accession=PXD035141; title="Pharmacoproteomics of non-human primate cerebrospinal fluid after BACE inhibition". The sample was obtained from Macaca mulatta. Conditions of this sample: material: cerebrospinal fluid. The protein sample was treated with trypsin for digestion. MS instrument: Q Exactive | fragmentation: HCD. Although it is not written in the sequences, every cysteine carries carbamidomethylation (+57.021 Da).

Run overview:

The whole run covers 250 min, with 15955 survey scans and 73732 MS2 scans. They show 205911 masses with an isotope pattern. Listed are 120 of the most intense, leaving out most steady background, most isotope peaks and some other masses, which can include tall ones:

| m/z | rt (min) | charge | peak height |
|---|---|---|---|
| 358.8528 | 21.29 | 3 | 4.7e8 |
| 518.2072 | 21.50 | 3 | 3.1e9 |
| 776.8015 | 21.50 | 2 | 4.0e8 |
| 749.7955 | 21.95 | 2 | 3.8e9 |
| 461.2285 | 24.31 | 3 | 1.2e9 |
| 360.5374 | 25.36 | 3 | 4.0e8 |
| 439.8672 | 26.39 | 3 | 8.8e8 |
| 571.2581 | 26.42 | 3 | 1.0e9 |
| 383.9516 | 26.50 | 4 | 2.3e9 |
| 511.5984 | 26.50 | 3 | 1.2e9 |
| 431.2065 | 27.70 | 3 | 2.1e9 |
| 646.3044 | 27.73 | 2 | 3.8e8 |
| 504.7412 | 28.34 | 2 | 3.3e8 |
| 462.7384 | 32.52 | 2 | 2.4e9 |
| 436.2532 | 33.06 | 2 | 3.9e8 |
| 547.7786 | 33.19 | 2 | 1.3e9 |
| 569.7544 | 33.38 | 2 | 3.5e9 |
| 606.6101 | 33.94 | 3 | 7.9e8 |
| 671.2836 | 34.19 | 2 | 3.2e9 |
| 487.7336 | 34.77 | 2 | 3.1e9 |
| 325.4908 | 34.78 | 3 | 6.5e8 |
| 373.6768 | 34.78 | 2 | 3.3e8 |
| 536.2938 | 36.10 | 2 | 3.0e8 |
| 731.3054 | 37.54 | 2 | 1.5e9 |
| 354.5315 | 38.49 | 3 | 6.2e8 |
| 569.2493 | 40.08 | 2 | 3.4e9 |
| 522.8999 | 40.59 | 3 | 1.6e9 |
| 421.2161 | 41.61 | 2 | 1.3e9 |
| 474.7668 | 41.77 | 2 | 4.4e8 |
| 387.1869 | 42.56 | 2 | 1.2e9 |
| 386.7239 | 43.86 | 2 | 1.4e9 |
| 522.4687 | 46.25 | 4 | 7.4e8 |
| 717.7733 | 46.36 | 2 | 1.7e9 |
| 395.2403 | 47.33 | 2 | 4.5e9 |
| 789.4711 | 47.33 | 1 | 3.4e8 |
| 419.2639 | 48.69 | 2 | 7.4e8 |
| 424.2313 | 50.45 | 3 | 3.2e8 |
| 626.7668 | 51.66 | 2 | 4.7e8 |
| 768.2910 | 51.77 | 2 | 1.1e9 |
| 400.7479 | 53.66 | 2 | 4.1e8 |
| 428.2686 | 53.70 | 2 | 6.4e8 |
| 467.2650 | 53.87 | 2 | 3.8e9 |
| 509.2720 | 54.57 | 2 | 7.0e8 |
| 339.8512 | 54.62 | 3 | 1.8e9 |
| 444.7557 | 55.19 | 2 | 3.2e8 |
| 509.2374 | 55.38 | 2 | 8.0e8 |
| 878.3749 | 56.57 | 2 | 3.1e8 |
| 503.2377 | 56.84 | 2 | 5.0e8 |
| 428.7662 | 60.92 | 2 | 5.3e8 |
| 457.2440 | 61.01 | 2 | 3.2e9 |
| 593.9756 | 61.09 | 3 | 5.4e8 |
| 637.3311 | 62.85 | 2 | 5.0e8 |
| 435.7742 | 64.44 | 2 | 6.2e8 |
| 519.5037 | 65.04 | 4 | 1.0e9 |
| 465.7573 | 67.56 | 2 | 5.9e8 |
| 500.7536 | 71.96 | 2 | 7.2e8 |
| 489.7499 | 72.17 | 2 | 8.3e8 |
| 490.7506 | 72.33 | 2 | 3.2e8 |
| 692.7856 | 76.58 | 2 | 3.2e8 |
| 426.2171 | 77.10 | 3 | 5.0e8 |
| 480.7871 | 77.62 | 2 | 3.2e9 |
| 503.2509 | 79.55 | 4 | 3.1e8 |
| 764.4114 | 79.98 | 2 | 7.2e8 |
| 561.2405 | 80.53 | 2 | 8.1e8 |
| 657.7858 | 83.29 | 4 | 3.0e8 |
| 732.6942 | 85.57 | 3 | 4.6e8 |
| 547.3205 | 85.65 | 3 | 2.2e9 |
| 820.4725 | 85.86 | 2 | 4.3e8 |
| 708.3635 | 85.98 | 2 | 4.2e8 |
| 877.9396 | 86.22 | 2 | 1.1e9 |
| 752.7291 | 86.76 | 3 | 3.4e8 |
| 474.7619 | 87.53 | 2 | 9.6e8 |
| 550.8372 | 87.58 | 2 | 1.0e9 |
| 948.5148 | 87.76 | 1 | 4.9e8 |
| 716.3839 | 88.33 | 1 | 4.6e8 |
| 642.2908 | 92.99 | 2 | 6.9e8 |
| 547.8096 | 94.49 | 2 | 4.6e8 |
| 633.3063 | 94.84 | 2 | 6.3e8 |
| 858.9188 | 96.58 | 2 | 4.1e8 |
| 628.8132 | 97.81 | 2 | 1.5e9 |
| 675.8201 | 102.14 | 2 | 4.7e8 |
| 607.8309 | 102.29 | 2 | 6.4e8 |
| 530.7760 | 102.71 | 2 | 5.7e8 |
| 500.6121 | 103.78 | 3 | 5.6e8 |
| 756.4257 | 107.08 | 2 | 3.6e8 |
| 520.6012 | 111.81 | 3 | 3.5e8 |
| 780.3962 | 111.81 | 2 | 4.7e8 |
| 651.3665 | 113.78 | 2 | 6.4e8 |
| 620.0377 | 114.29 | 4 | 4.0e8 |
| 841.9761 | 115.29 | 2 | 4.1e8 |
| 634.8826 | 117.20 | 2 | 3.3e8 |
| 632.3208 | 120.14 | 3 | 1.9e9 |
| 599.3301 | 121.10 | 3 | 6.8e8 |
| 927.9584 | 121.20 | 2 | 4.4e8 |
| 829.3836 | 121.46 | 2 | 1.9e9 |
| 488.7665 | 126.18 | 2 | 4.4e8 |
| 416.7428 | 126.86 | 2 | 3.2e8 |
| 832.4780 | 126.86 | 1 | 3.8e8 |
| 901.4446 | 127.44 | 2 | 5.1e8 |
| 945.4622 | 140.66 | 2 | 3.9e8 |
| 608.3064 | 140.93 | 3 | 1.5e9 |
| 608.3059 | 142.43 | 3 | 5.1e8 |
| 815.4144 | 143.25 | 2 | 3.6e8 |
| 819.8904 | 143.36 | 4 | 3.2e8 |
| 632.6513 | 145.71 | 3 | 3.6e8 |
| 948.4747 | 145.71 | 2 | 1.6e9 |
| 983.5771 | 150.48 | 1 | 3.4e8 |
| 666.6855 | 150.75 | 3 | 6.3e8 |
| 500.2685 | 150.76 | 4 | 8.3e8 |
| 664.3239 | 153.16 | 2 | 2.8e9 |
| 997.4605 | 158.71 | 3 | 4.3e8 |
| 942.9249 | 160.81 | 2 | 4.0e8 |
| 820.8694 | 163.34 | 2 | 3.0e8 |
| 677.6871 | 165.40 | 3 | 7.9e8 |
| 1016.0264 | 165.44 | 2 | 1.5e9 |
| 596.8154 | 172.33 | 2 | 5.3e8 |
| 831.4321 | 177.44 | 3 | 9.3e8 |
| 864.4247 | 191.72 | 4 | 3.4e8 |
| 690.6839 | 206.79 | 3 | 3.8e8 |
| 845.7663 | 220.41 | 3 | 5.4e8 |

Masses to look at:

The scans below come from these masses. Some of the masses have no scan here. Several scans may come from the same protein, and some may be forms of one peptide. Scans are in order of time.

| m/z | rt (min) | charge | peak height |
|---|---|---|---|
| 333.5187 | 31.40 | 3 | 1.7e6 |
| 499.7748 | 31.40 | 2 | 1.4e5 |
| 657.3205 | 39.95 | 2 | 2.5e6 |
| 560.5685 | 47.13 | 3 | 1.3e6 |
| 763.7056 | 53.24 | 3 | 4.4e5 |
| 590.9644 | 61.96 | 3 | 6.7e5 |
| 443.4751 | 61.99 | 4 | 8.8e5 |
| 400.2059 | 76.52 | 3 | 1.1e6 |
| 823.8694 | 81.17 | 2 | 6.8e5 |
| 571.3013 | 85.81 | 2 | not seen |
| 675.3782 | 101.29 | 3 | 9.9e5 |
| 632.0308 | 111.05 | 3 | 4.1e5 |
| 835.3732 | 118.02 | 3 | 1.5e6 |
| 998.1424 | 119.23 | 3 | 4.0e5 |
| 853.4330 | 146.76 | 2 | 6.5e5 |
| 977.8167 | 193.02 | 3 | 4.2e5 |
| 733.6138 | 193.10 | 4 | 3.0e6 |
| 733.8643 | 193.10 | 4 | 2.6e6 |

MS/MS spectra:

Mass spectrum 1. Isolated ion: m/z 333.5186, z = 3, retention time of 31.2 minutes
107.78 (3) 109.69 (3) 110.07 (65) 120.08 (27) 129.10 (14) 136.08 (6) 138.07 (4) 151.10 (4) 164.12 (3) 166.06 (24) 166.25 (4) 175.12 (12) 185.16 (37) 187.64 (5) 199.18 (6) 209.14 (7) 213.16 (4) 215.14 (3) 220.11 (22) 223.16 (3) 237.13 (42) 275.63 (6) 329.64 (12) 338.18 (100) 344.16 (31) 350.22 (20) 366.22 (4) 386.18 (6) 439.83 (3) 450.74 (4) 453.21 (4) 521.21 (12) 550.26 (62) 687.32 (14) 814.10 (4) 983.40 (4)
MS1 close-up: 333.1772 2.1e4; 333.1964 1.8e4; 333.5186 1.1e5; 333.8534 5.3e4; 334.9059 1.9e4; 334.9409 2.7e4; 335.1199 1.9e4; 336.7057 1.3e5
Interpretation: VIVHPDYR (confident)
Source protein: Complement C1r subcomponent-like protein (C1RL, H9EXP2)
Interpreted peaks: H immonium 110.07, Y immonium 136.08, y_1 175.12, a_2 185.16, int VH-CO 209.14, b_2 213.16, int VH 237.13, y_4^2 275.63, y_2 338.18, y_5^2 344.16, int IVH 350.22, y_3 453.21, y_4 550.26, y_5 687.32

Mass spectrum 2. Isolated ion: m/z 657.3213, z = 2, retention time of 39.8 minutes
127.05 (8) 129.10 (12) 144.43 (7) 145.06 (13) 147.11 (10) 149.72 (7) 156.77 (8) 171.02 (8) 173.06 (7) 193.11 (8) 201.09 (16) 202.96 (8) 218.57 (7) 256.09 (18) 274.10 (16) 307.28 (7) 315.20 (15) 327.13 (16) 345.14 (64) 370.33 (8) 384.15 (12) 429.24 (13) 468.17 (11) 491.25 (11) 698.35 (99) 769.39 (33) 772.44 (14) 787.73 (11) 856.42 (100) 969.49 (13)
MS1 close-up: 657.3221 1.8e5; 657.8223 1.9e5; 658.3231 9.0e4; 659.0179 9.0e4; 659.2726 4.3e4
Interpretation: GSEAISAPGDNPAK (confident)
Source protein: Complement C1r subcomponent-like protein (C1RL, H9EXP2)
Interpreted peaks: b_2-H2O 127.05, y_1-H2O 129.10, b_2 145.06, y_1 147.11, int GD 173.06, int EA 201.09, b_3-H2O 256.09, b_3 274.10, y_3 315.20, b_4-H2O 327.13, b_4 345.14, int PGDN 384.15, y_4 429.24, y_7 698.35, y_8 769.39, y_9 856.42, y_10 969.49

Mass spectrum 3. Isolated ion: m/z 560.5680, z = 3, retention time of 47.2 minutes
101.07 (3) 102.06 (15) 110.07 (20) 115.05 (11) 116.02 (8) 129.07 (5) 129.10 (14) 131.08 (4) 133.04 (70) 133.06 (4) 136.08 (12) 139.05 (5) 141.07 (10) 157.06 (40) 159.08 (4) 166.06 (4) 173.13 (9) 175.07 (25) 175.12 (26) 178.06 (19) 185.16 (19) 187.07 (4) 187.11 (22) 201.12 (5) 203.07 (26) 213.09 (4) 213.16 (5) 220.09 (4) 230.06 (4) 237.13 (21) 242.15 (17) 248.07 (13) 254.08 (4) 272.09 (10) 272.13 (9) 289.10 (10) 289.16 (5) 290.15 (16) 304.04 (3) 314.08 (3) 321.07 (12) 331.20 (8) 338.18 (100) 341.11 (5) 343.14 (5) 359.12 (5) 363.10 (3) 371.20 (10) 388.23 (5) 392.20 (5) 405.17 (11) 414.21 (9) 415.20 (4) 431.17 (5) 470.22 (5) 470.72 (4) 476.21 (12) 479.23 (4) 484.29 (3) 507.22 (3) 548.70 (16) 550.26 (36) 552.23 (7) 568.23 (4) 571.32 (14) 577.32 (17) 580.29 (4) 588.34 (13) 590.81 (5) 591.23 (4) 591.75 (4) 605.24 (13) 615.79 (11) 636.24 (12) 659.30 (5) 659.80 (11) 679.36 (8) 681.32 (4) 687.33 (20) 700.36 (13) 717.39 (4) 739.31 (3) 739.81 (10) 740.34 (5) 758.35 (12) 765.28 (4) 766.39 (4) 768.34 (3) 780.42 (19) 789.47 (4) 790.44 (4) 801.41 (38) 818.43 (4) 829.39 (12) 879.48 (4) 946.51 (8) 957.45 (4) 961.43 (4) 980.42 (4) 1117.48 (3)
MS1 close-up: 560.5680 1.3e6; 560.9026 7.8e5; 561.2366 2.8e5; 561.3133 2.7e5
Interpretation: SDCSLCQAAHPDYR (confident)
Source protein: Plexin-B2 (PLXNB2, F7E8S5)
Interpreted peaks: Q immonium 101.07, H immonium 110.07, C(cam) immonium 133.04, Y immonium 136.08, a_2 175.07, y_1 175.12, b_2 203.07, y_2 338.18, b_3 363.10, y_7^2 415.20, int CQAA 431.17, y_8-H2O^2 470.22, y_8-NH3^2 470.72, y_8^2 479.23, y_4 550.26, b_11-H2O^2 605.24, y_10^2 615.79, y_11^2 659.30, y_5 687.33, y_12^2 739.31, y_6-H2O 740.34, y_6 758.35, y_7 829.39, y_8 957.45, y_9 1117.48

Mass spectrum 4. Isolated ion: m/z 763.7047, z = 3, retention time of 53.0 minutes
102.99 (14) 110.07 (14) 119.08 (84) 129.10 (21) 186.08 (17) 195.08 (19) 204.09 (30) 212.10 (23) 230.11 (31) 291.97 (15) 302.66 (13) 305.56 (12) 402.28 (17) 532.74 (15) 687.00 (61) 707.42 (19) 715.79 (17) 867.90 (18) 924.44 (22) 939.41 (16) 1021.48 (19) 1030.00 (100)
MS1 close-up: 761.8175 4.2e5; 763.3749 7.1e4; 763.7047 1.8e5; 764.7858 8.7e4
Interpretation: none found

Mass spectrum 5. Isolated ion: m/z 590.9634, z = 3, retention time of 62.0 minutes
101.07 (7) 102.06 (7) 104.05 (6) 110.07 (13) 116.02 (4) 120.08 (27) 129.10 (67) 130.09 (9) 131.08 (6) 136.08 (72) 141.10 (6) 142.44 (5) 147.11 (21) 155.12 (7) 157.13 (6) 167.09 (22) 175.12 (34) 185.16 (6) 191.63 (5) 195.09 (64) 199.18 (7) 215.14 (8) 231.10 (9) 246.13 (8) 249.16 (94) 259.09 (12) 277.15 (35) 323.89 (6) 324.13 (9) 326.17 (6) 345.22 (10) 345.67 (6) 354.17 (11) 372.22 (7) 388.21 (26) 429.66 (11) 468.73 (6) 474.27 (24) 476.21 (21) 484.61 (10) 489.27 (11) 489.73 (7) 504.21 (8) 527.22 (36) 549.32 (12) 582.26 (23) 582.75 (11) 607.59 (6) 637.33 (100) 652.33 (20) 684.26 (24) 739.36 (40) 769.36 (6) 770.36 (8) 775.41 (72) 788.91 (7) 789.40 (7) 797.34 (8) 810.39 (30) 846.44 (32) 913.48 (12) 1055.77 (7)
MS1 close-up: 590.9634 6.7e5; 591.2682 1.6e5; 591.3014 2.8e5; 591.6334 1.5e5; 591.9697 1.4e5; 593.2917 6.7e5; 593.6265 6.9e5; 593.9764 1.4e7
Interpretation: GHESSADIKAPEGFAVR (confident)
Source protein: Complement C1r subcomponent-like protein (C1RL, H9EXP2)
Interpreted peaks: E immonium 102.06, H immonium 110.07, F immonium 120.08, a_2 167.09, y_1 175.12, b_2 195.09, b_3 324.13, y_3 345.22, y_7^2 388.21, b_10-H2O^2 489.73, y_5 549.32, b_7 684.26, y_7 775.41, y_15^2 788.91, b_8 797.34, y_8 846.44

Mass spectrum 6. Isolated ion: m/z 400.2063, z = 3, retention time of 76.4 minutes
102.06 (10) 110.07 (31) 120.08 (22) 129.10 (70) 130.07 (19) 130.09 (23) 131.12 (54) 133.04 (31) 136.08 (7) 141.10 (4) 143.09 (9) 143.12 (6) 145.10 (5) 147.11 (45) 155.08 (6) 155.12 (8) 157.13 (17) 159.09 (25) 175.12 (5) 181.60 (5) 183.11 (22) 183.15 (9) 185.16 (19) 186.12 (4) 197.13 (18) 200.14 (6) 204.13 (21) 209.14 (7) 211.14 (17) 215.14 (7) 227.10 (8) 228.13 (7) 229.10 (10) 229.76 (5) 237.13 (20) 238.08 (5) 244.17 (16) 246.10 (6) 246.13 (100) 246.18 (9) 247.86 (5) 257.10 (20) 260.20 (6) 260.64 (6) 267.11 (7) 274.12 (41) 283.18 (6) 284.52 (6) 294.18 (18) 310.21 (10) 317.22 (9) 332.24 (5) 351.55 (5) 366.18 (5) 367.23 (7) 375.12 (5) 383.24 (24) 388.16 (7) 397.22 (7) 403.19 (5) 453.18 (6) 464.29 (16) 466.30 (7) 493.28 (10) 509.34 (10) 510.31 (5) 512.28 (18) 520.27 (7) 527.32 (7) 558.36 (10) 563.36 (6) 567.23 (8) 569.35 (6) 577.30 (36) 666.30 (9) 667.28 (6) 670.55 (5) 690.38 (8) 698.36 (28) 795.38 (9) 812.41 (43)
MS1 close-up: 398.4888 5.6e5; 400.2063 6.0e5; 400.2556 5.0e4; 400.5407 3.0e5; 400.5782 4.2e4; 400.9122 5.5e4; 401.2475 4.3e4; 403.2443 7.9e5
Interpretation: LCLNWEHVK (confident)
Source protein: Contactin 6 (CNTN6, F6UQU5)
Interpreted peaks: E immonium 102.06, H immonium 110.07, y_1-H2O 129.10, y_1-NH3 130.09, C(cam) immonium 133.04, y_1 147.11, W immonium 159.09, a_2 246.13, y_2 246.18, b_2 274.12, int EHV 366.18, y_3 383.24, int CLN 388.16, y_4 512.28, int NWEH 567.23, y_5 698.36, y_6-NH3 795.38, y_6 812.41

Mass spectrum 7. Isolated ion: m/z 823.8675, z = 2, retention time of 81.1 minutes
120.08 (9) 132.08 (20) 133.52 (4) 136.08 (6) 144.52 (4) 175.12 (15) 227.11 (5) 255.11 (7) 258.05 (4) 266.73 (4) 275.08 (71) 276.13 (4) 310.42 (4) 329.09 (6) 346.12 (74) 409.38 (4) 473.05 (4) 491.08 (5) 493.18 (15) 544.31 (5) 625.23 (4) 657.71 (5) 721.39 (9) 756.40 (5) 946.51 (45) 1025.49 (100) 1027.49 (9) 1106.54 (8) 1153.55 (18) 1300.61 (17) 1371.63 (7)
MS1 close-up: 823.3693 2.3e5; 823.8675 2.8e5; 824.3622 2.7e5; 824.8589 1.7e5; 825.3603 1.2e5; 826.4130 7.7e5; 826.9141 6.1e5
Interpretation: NCAFQPESYSVSTR isolated at M+1 (fairly confident)
Source protein: Plexin-B2 (PLXNB2, F7E8S5)
Interpreted peaks: F immonium 120.08, Y immonium 136.08, y_1 175.12, b_2-NH3 258.05, b_2 275.08, int FQ 276.13, b_3-NH3 329.09, b_3 346.12, b_4 493.18, y_9 1025.49, y_10 1153.55, y_11 1300.61, y_12 1371.63

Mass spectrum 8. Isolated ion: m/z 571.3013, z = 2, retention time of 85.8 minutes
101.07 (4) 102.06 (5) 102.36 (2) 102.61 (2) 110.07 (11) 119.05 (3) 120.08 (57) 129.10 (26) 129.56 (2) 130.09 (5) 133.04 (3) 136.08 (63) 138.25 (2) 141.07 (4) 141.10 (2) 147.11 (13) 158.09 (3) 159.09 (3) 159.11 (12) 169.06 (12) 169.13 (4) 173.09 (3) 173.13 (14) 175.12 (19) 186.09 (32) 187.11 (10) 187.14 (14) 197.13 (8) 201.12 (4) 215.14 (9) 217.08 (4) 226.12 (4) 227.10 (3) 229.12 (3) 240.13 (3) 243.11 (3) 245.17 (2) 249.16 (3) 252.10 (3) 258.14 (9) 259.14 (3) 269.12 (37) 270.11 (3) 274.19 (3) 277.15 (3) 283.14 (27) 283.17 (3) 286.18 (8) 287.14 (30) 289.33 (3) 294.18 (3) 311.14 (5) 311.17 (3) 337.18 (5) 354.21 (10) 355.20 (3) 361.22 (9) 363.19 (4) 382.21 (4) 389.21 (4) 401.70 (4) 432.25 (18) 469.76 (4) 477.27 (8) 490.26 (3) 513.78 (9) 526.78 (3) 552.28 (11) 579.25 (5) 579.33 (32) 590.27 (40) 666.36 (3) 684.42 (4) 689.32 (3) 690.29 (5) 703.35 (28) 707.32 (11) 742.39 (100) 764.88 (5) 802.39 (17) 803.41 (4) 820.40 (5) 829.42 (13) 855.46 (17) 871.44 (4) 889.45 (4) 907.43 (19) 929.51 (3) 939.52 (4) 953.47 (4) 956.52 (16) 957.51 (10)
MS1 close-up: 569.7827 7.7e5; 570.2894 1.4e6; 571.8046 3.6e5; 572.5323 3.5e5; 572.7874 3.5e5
Interpretation: ANTIYFASVR (confident)
Source protein: Contactin 6 (CNTN6, F6UQU5)
Interpreted peaks: F immonium 120.08, Y immonium 136.08, a_2 158.09, int SV-CO 159.11, b_2-NH3 169.06, y_1 175.12, b_2 186.09, int SV 187.11, int TI-CO 187.14, int TI-H2O 197.13, int TI 215.14, int ASV-H2O 240.13, int IY-CO 249.16, int ASV 258.14, a_3 259.14, b_3-H2O 269.12, b_3-NH3 270.11, y_2 274.19, int IY 277.15, int YF-CO 283.14, b_3 287.14, int YF 311.14, y_3 361.22, y_6-NH3^2 363.19, b_4-H2O 382.21, y_4 432.25, y_8-H2O^2 469.76, y_9-H2O^2 526.78, y_5 579.33, y_6 742.39, y_7 855.46, y_8 956.52

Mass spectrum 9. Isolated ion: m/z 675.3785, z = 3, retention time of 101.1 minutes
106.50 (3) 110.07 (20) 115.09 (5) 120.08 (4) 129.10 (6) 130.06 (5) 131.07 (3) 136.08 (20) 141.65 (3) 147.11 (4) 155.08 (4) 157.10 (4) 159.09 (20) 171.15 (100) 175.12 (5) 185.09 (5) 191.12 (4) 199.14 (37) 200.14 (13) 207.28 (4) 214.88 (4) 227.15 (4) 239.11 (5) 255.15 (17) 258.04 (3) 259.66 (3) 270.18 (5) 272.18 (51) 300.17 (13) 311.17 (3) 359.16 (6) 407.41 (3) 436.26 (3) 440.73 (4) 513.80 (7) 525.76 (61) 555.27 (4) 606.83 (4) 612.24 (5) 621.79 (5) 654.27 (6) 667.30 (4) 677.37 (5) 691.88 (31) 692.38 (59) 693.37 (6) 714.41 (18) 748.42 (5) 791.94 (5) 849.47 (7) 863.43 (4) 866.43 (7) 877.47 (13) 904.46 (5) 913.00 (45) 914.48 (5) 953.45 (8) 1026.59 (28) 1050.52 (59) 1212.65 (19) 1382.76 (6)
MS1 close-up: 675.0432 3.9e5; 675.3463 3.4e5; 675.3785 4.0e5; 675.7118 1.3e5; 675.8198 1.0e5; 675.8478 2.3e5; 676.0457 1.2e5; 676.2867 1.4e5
Interpretation: VVAGNSIGIGEPSKPSELLR isolated at M+1 (fairly confident)
Source protein: Contactin 6 (CNTN6, F6UQU5)
Interpreted peaks: a_2 171.15, y_1 175.12, b_2 199.14, b_3 270.18, y_9^2 513.80, y_11^2 606.83, y_13^2 691.88, y_13^2+i 692.38, y_6 714.41, y_14^2 748.42, y_15^2 791.94, y_17^2 877.47, y_18^2 913.00, y_9 1026.59, y_11 1212.65, y_13 1382.76

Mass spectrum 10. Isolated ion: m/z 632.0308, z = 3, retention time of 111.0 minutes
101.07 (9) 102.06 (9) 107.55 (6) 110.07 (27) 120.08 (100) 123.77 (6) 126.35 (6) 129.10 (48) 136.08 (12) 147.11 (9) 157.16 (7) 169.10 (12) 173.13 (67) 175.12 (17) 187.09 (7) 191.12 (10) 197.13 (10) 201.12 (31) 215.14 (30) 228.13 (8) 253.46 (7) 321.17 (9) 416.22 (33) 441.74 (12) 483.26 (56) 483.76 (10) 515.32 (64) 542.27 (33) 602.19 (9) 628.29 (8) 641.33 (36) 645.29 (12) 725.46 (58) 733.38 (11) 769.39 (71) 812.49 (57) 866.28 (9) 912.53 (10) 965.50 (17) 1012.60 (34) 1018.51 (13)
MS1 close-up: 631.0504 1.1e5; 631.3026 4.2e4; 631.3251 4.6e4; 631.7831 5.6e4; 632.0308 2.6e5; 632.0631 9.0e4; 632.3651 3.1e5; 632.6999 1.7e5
Interpretation: RAQGEVQLTVSPLPALSK (fairly confident)
Source protein: Plexin-B2 (PLXNB2, F7E8S5)
Interpreted peaks: Q immonium 101.07, E immonium 102.06, y_1-H2O 129.10, y_1 147.11, int PA 169.10, int LT-H2O 197.13, y_4-NH3^2 201.12, int LT 215.14, int VQ 228.13, b_6^2 321.17, b_8^2 441.74, b_9-H2O^2 483.26, b_9-NH3^2 483.76, y_5 515.32, b_5 542.27, b_6 641.33, y_7 725.46, b_7 769.39, y_8 812.49, b_9-H2O 965.50, y_10 1012.60

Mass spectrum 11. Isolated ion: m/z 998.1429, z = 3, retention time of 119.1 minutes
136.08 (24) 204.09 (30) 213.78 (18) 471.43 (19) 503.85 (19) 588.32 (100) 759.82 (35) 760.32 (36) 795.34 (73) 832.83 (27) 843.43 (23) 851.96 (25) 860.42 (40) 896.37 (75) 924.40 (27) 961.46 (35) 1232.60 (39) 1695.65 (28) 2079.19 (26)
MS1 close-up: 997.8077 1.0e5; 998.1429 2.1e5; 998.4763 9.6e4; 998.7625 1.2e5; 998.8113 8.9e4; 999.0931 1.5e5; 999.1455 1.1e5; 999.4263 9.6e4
Interpretation: VQNHCQEPYYQAAVAGTLTGTNPGTWK isolated at M+1 (tentative)
Source protein: Complement C1r subcomponent-like protein (C1RL, H9EXP2), if the peptide is right
Interpreted peaks: Y immonium 136.08, y_5 588.32, b_12^2 759.82, b_12^2+i 760.32, b_13^2 795.34, y_8 860.42, b_7 896.37, y_9 961.46

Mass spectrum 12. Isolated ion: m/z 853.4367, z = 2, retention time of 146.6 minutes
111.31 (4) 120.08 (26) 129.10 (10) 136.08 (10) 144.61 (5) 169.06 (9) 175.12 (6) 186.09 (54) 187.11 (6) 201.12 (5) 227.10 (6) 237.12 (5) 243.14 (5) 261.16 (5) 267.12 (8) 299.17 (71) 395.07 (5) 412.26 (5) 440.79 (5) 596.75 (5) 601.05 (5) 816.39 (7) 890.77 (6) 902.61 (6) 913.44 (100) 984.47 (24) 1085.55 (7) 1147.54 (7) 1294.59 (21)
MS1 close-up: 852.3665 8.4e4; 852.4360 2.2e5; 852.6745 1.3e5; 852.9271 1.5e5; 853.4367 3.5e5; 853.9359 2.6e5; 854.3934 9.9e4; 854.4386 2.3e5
Interpretation: GQLIFYAPPEWEQK (confident)
Source protein: Contactin 6 (CNTN6, F6UQU5)
Interpreted peaks: F immonium 120.08, y_1-H2O 129.10, Y immonium 136.08, b_2-NH3 169.06, b_2 186.09, int PE 227.10, int IF 261.16, b_3 299.17, b_4 412.26, y_6 816.39, y_7 913.44, y_8 984.47, y_9 1147.54, y_10 1294.59

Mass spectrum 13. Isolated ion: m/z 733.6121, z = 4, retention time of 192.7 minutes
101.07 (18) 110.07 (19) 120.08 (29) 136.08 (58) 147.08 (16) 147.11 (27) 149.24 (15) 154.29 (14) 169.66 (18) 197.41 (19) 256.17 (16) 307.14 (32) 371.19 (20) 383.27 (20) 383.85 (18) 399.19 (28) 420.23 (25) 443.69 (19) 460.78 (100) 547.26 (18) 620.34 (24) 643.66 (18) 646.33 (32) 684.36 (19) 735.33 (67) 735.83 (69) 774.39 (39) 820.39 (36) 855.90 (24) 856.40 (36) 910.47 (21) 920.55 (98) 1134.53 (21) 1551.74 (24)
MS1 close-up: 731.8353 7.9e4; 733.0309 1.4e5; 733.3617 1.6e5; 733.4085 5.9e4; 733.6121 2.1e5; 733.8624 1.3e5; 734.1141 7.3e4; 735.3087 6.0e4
Interpretation: HQNTFLHDSFQNVAAVCDLLSIICK isolated at M+1 (fairly confident)
Source protein: Ribonuclease K6 (RNASE6, O46533)
Interpreted peaks: Q immonium 101.07, H immonium 110.07, F immonium 120.08, y_1 147.11, y_2 307.14, b_6^2 371.19, y_3 420.23, b_14^3 547.26, y_5 620.34, b_12^2 735.33, b_12^2+i 735.83, b_14^2 820.39, b_15^2 855.90, b_15^2+i 856.40

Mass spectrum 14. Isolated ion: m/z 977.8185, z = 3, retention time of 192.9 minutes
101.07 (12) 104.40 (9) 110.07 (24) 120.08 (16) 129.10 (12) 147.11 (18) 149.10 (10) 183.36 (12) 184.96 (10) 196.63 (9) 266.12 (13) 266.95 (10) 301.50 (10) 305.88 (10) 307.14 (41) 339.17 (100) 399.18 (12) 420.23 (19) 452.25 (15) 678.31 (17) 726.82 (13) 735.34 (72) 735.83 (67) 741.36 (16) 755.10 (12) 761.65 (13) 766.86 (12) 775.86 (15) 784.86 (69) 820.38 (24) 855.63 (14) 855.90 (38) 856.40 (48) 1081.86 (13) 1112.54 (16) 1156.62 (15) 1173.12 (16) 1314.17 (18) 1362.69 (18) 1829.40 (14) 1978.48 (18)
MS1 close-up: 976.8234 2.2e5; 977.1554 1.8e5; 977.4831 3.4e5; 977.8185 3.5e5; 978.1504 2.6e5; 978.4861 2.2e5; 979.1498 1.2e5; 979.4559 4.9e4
Interpretation: HQNTFLHDSFQNVAAVCDLLSIICK isolated at M+1 (fairly confident)
Source protein: Ribonuclease K6 (RNASE6, O46533)
Interpreted peaks: Q immonium 101.07, H immonium 110.07, F immonium 120.08, y_1-H2O 129.10, y_1 147.11, b_2 266.12, y_2 307.14, y_3 420.23, b_11^2 678.31, b_12-NH3^2 726.82, b_12^2 735.34, b_6 741.36, b_13-H2O^2 775.86, b_13^2 784.86, b_14^2 820.38, b_15^2 855.90, b_15^2+i 856.40, y_12 1362.69

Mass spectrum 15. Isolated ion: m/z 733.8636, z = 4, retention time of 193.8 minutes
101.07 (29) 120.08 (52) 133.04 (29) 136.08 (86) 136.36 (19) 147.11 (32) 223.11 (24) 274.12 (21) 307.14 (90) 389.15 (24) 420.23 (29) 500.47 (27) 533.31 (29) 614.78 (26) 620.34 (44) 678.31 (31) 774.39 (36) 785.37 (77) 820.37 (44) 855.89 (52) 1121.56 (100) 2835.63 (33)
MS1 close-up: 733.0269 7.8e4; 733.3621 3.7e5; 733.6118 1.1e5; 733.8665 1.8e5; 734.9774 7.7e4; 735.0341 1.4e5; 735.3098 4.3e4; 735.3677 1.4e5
Interpretation: HQNTFLHDSFQNVAAVCDLLSIICK isolated at M+2 (fairly confident)
Source protein: Ribonuclease K6 (RNASE6, O46533)
Interpreted peaks: Q immonium 101.07, F immonium 120.08, C(cam) immonium 133.04, y_1 147.11, int IC 274.12, y_2 307.14, y_3 420.23, y_4 533.31, y_5 620.34, b_11^2 678.31, b_14^2 820.37, b_15^2 855.89, y_9 1121.56

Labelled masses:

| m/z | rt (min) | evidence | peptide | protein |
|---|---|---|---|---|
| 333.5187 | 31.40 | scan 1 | VIVHPDYR | C1RL |
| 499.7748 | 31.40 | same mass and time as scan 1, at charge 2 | VIVHPDYR | C1RL |
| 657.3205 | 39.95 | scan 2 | GSEAISAPGDNPAK | C1RL |
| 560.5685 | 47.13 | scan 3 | SDCSLCQAAHPDYR | PLXNB2 |
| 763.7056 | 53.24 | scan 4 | unlabelled | - |
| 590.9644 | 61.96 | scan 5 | GHESSADIKAPEGFAVR | C1RL |
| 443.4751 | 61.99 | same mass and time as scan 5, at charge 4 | GHESSADIKAPEGFAVR | C1RL |
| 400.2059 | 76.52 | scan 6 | LCLNWEHVK | CNTN6 |
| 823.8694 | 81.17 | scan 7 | NCAFQPESYSVSTR isolated at M+1 | PLXNB2 |
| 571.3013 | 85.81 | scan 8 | ANTIYFASVR | CNTN6 |
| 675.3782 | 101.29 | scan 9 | VVAGNSIGIGEPSKPSELLR isolated at M+1 | CNTN6 |
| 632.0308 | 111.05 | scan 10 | RAQGEVQLTVSPLPALSK | PLXNB2 |
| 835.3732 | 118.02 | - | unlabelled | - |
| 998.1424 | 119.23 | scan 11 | VQNHCQEPYYQAAVAGTLTGTNPGTWK isolated at M+1 (uncertain) | C1RL, if the peptide is right |
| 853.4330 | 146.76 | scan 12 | GQLIFYAPPEWEQK | CNTN6 |
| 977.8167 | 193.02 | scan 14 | HQNTFLHDSFQNVAAVCDLLSIICK isolated at M+1 | RNASE6 |
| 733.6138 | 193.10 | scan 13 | HQNTFLHDSFQNVAAVCDLLSIICK isolated at M+1 | RNASE6 |
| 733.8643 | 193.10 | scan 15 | HQNTFLHDSFQNVAAVCDLLSIICK isolated at M+2 | RNASE6 |

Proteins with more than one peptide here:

- Scans 1, 2 and 5: 3 peptides of Complement C1r subcomponent-like protein (C1RL, H9EXP2). These scans cover residues 64-80, 177-190 and 322-329 of its 487 residues. Scan 11 may belong here too.
- Scans 3, 7 and 10: 3 peptides of Plexin-B2 (PLXNB2, F7E8S5). These scans cover residues 538-555, 771-784 and 850-863 of its 1844 residues.
- Scans 6, 8, 9 and 12: 4 peptides of Contactin 6 (CNTN6, F6UQU5). These scans cover residues 310-323, 675-694, 871-880 and 919-927 of its 1029 residues.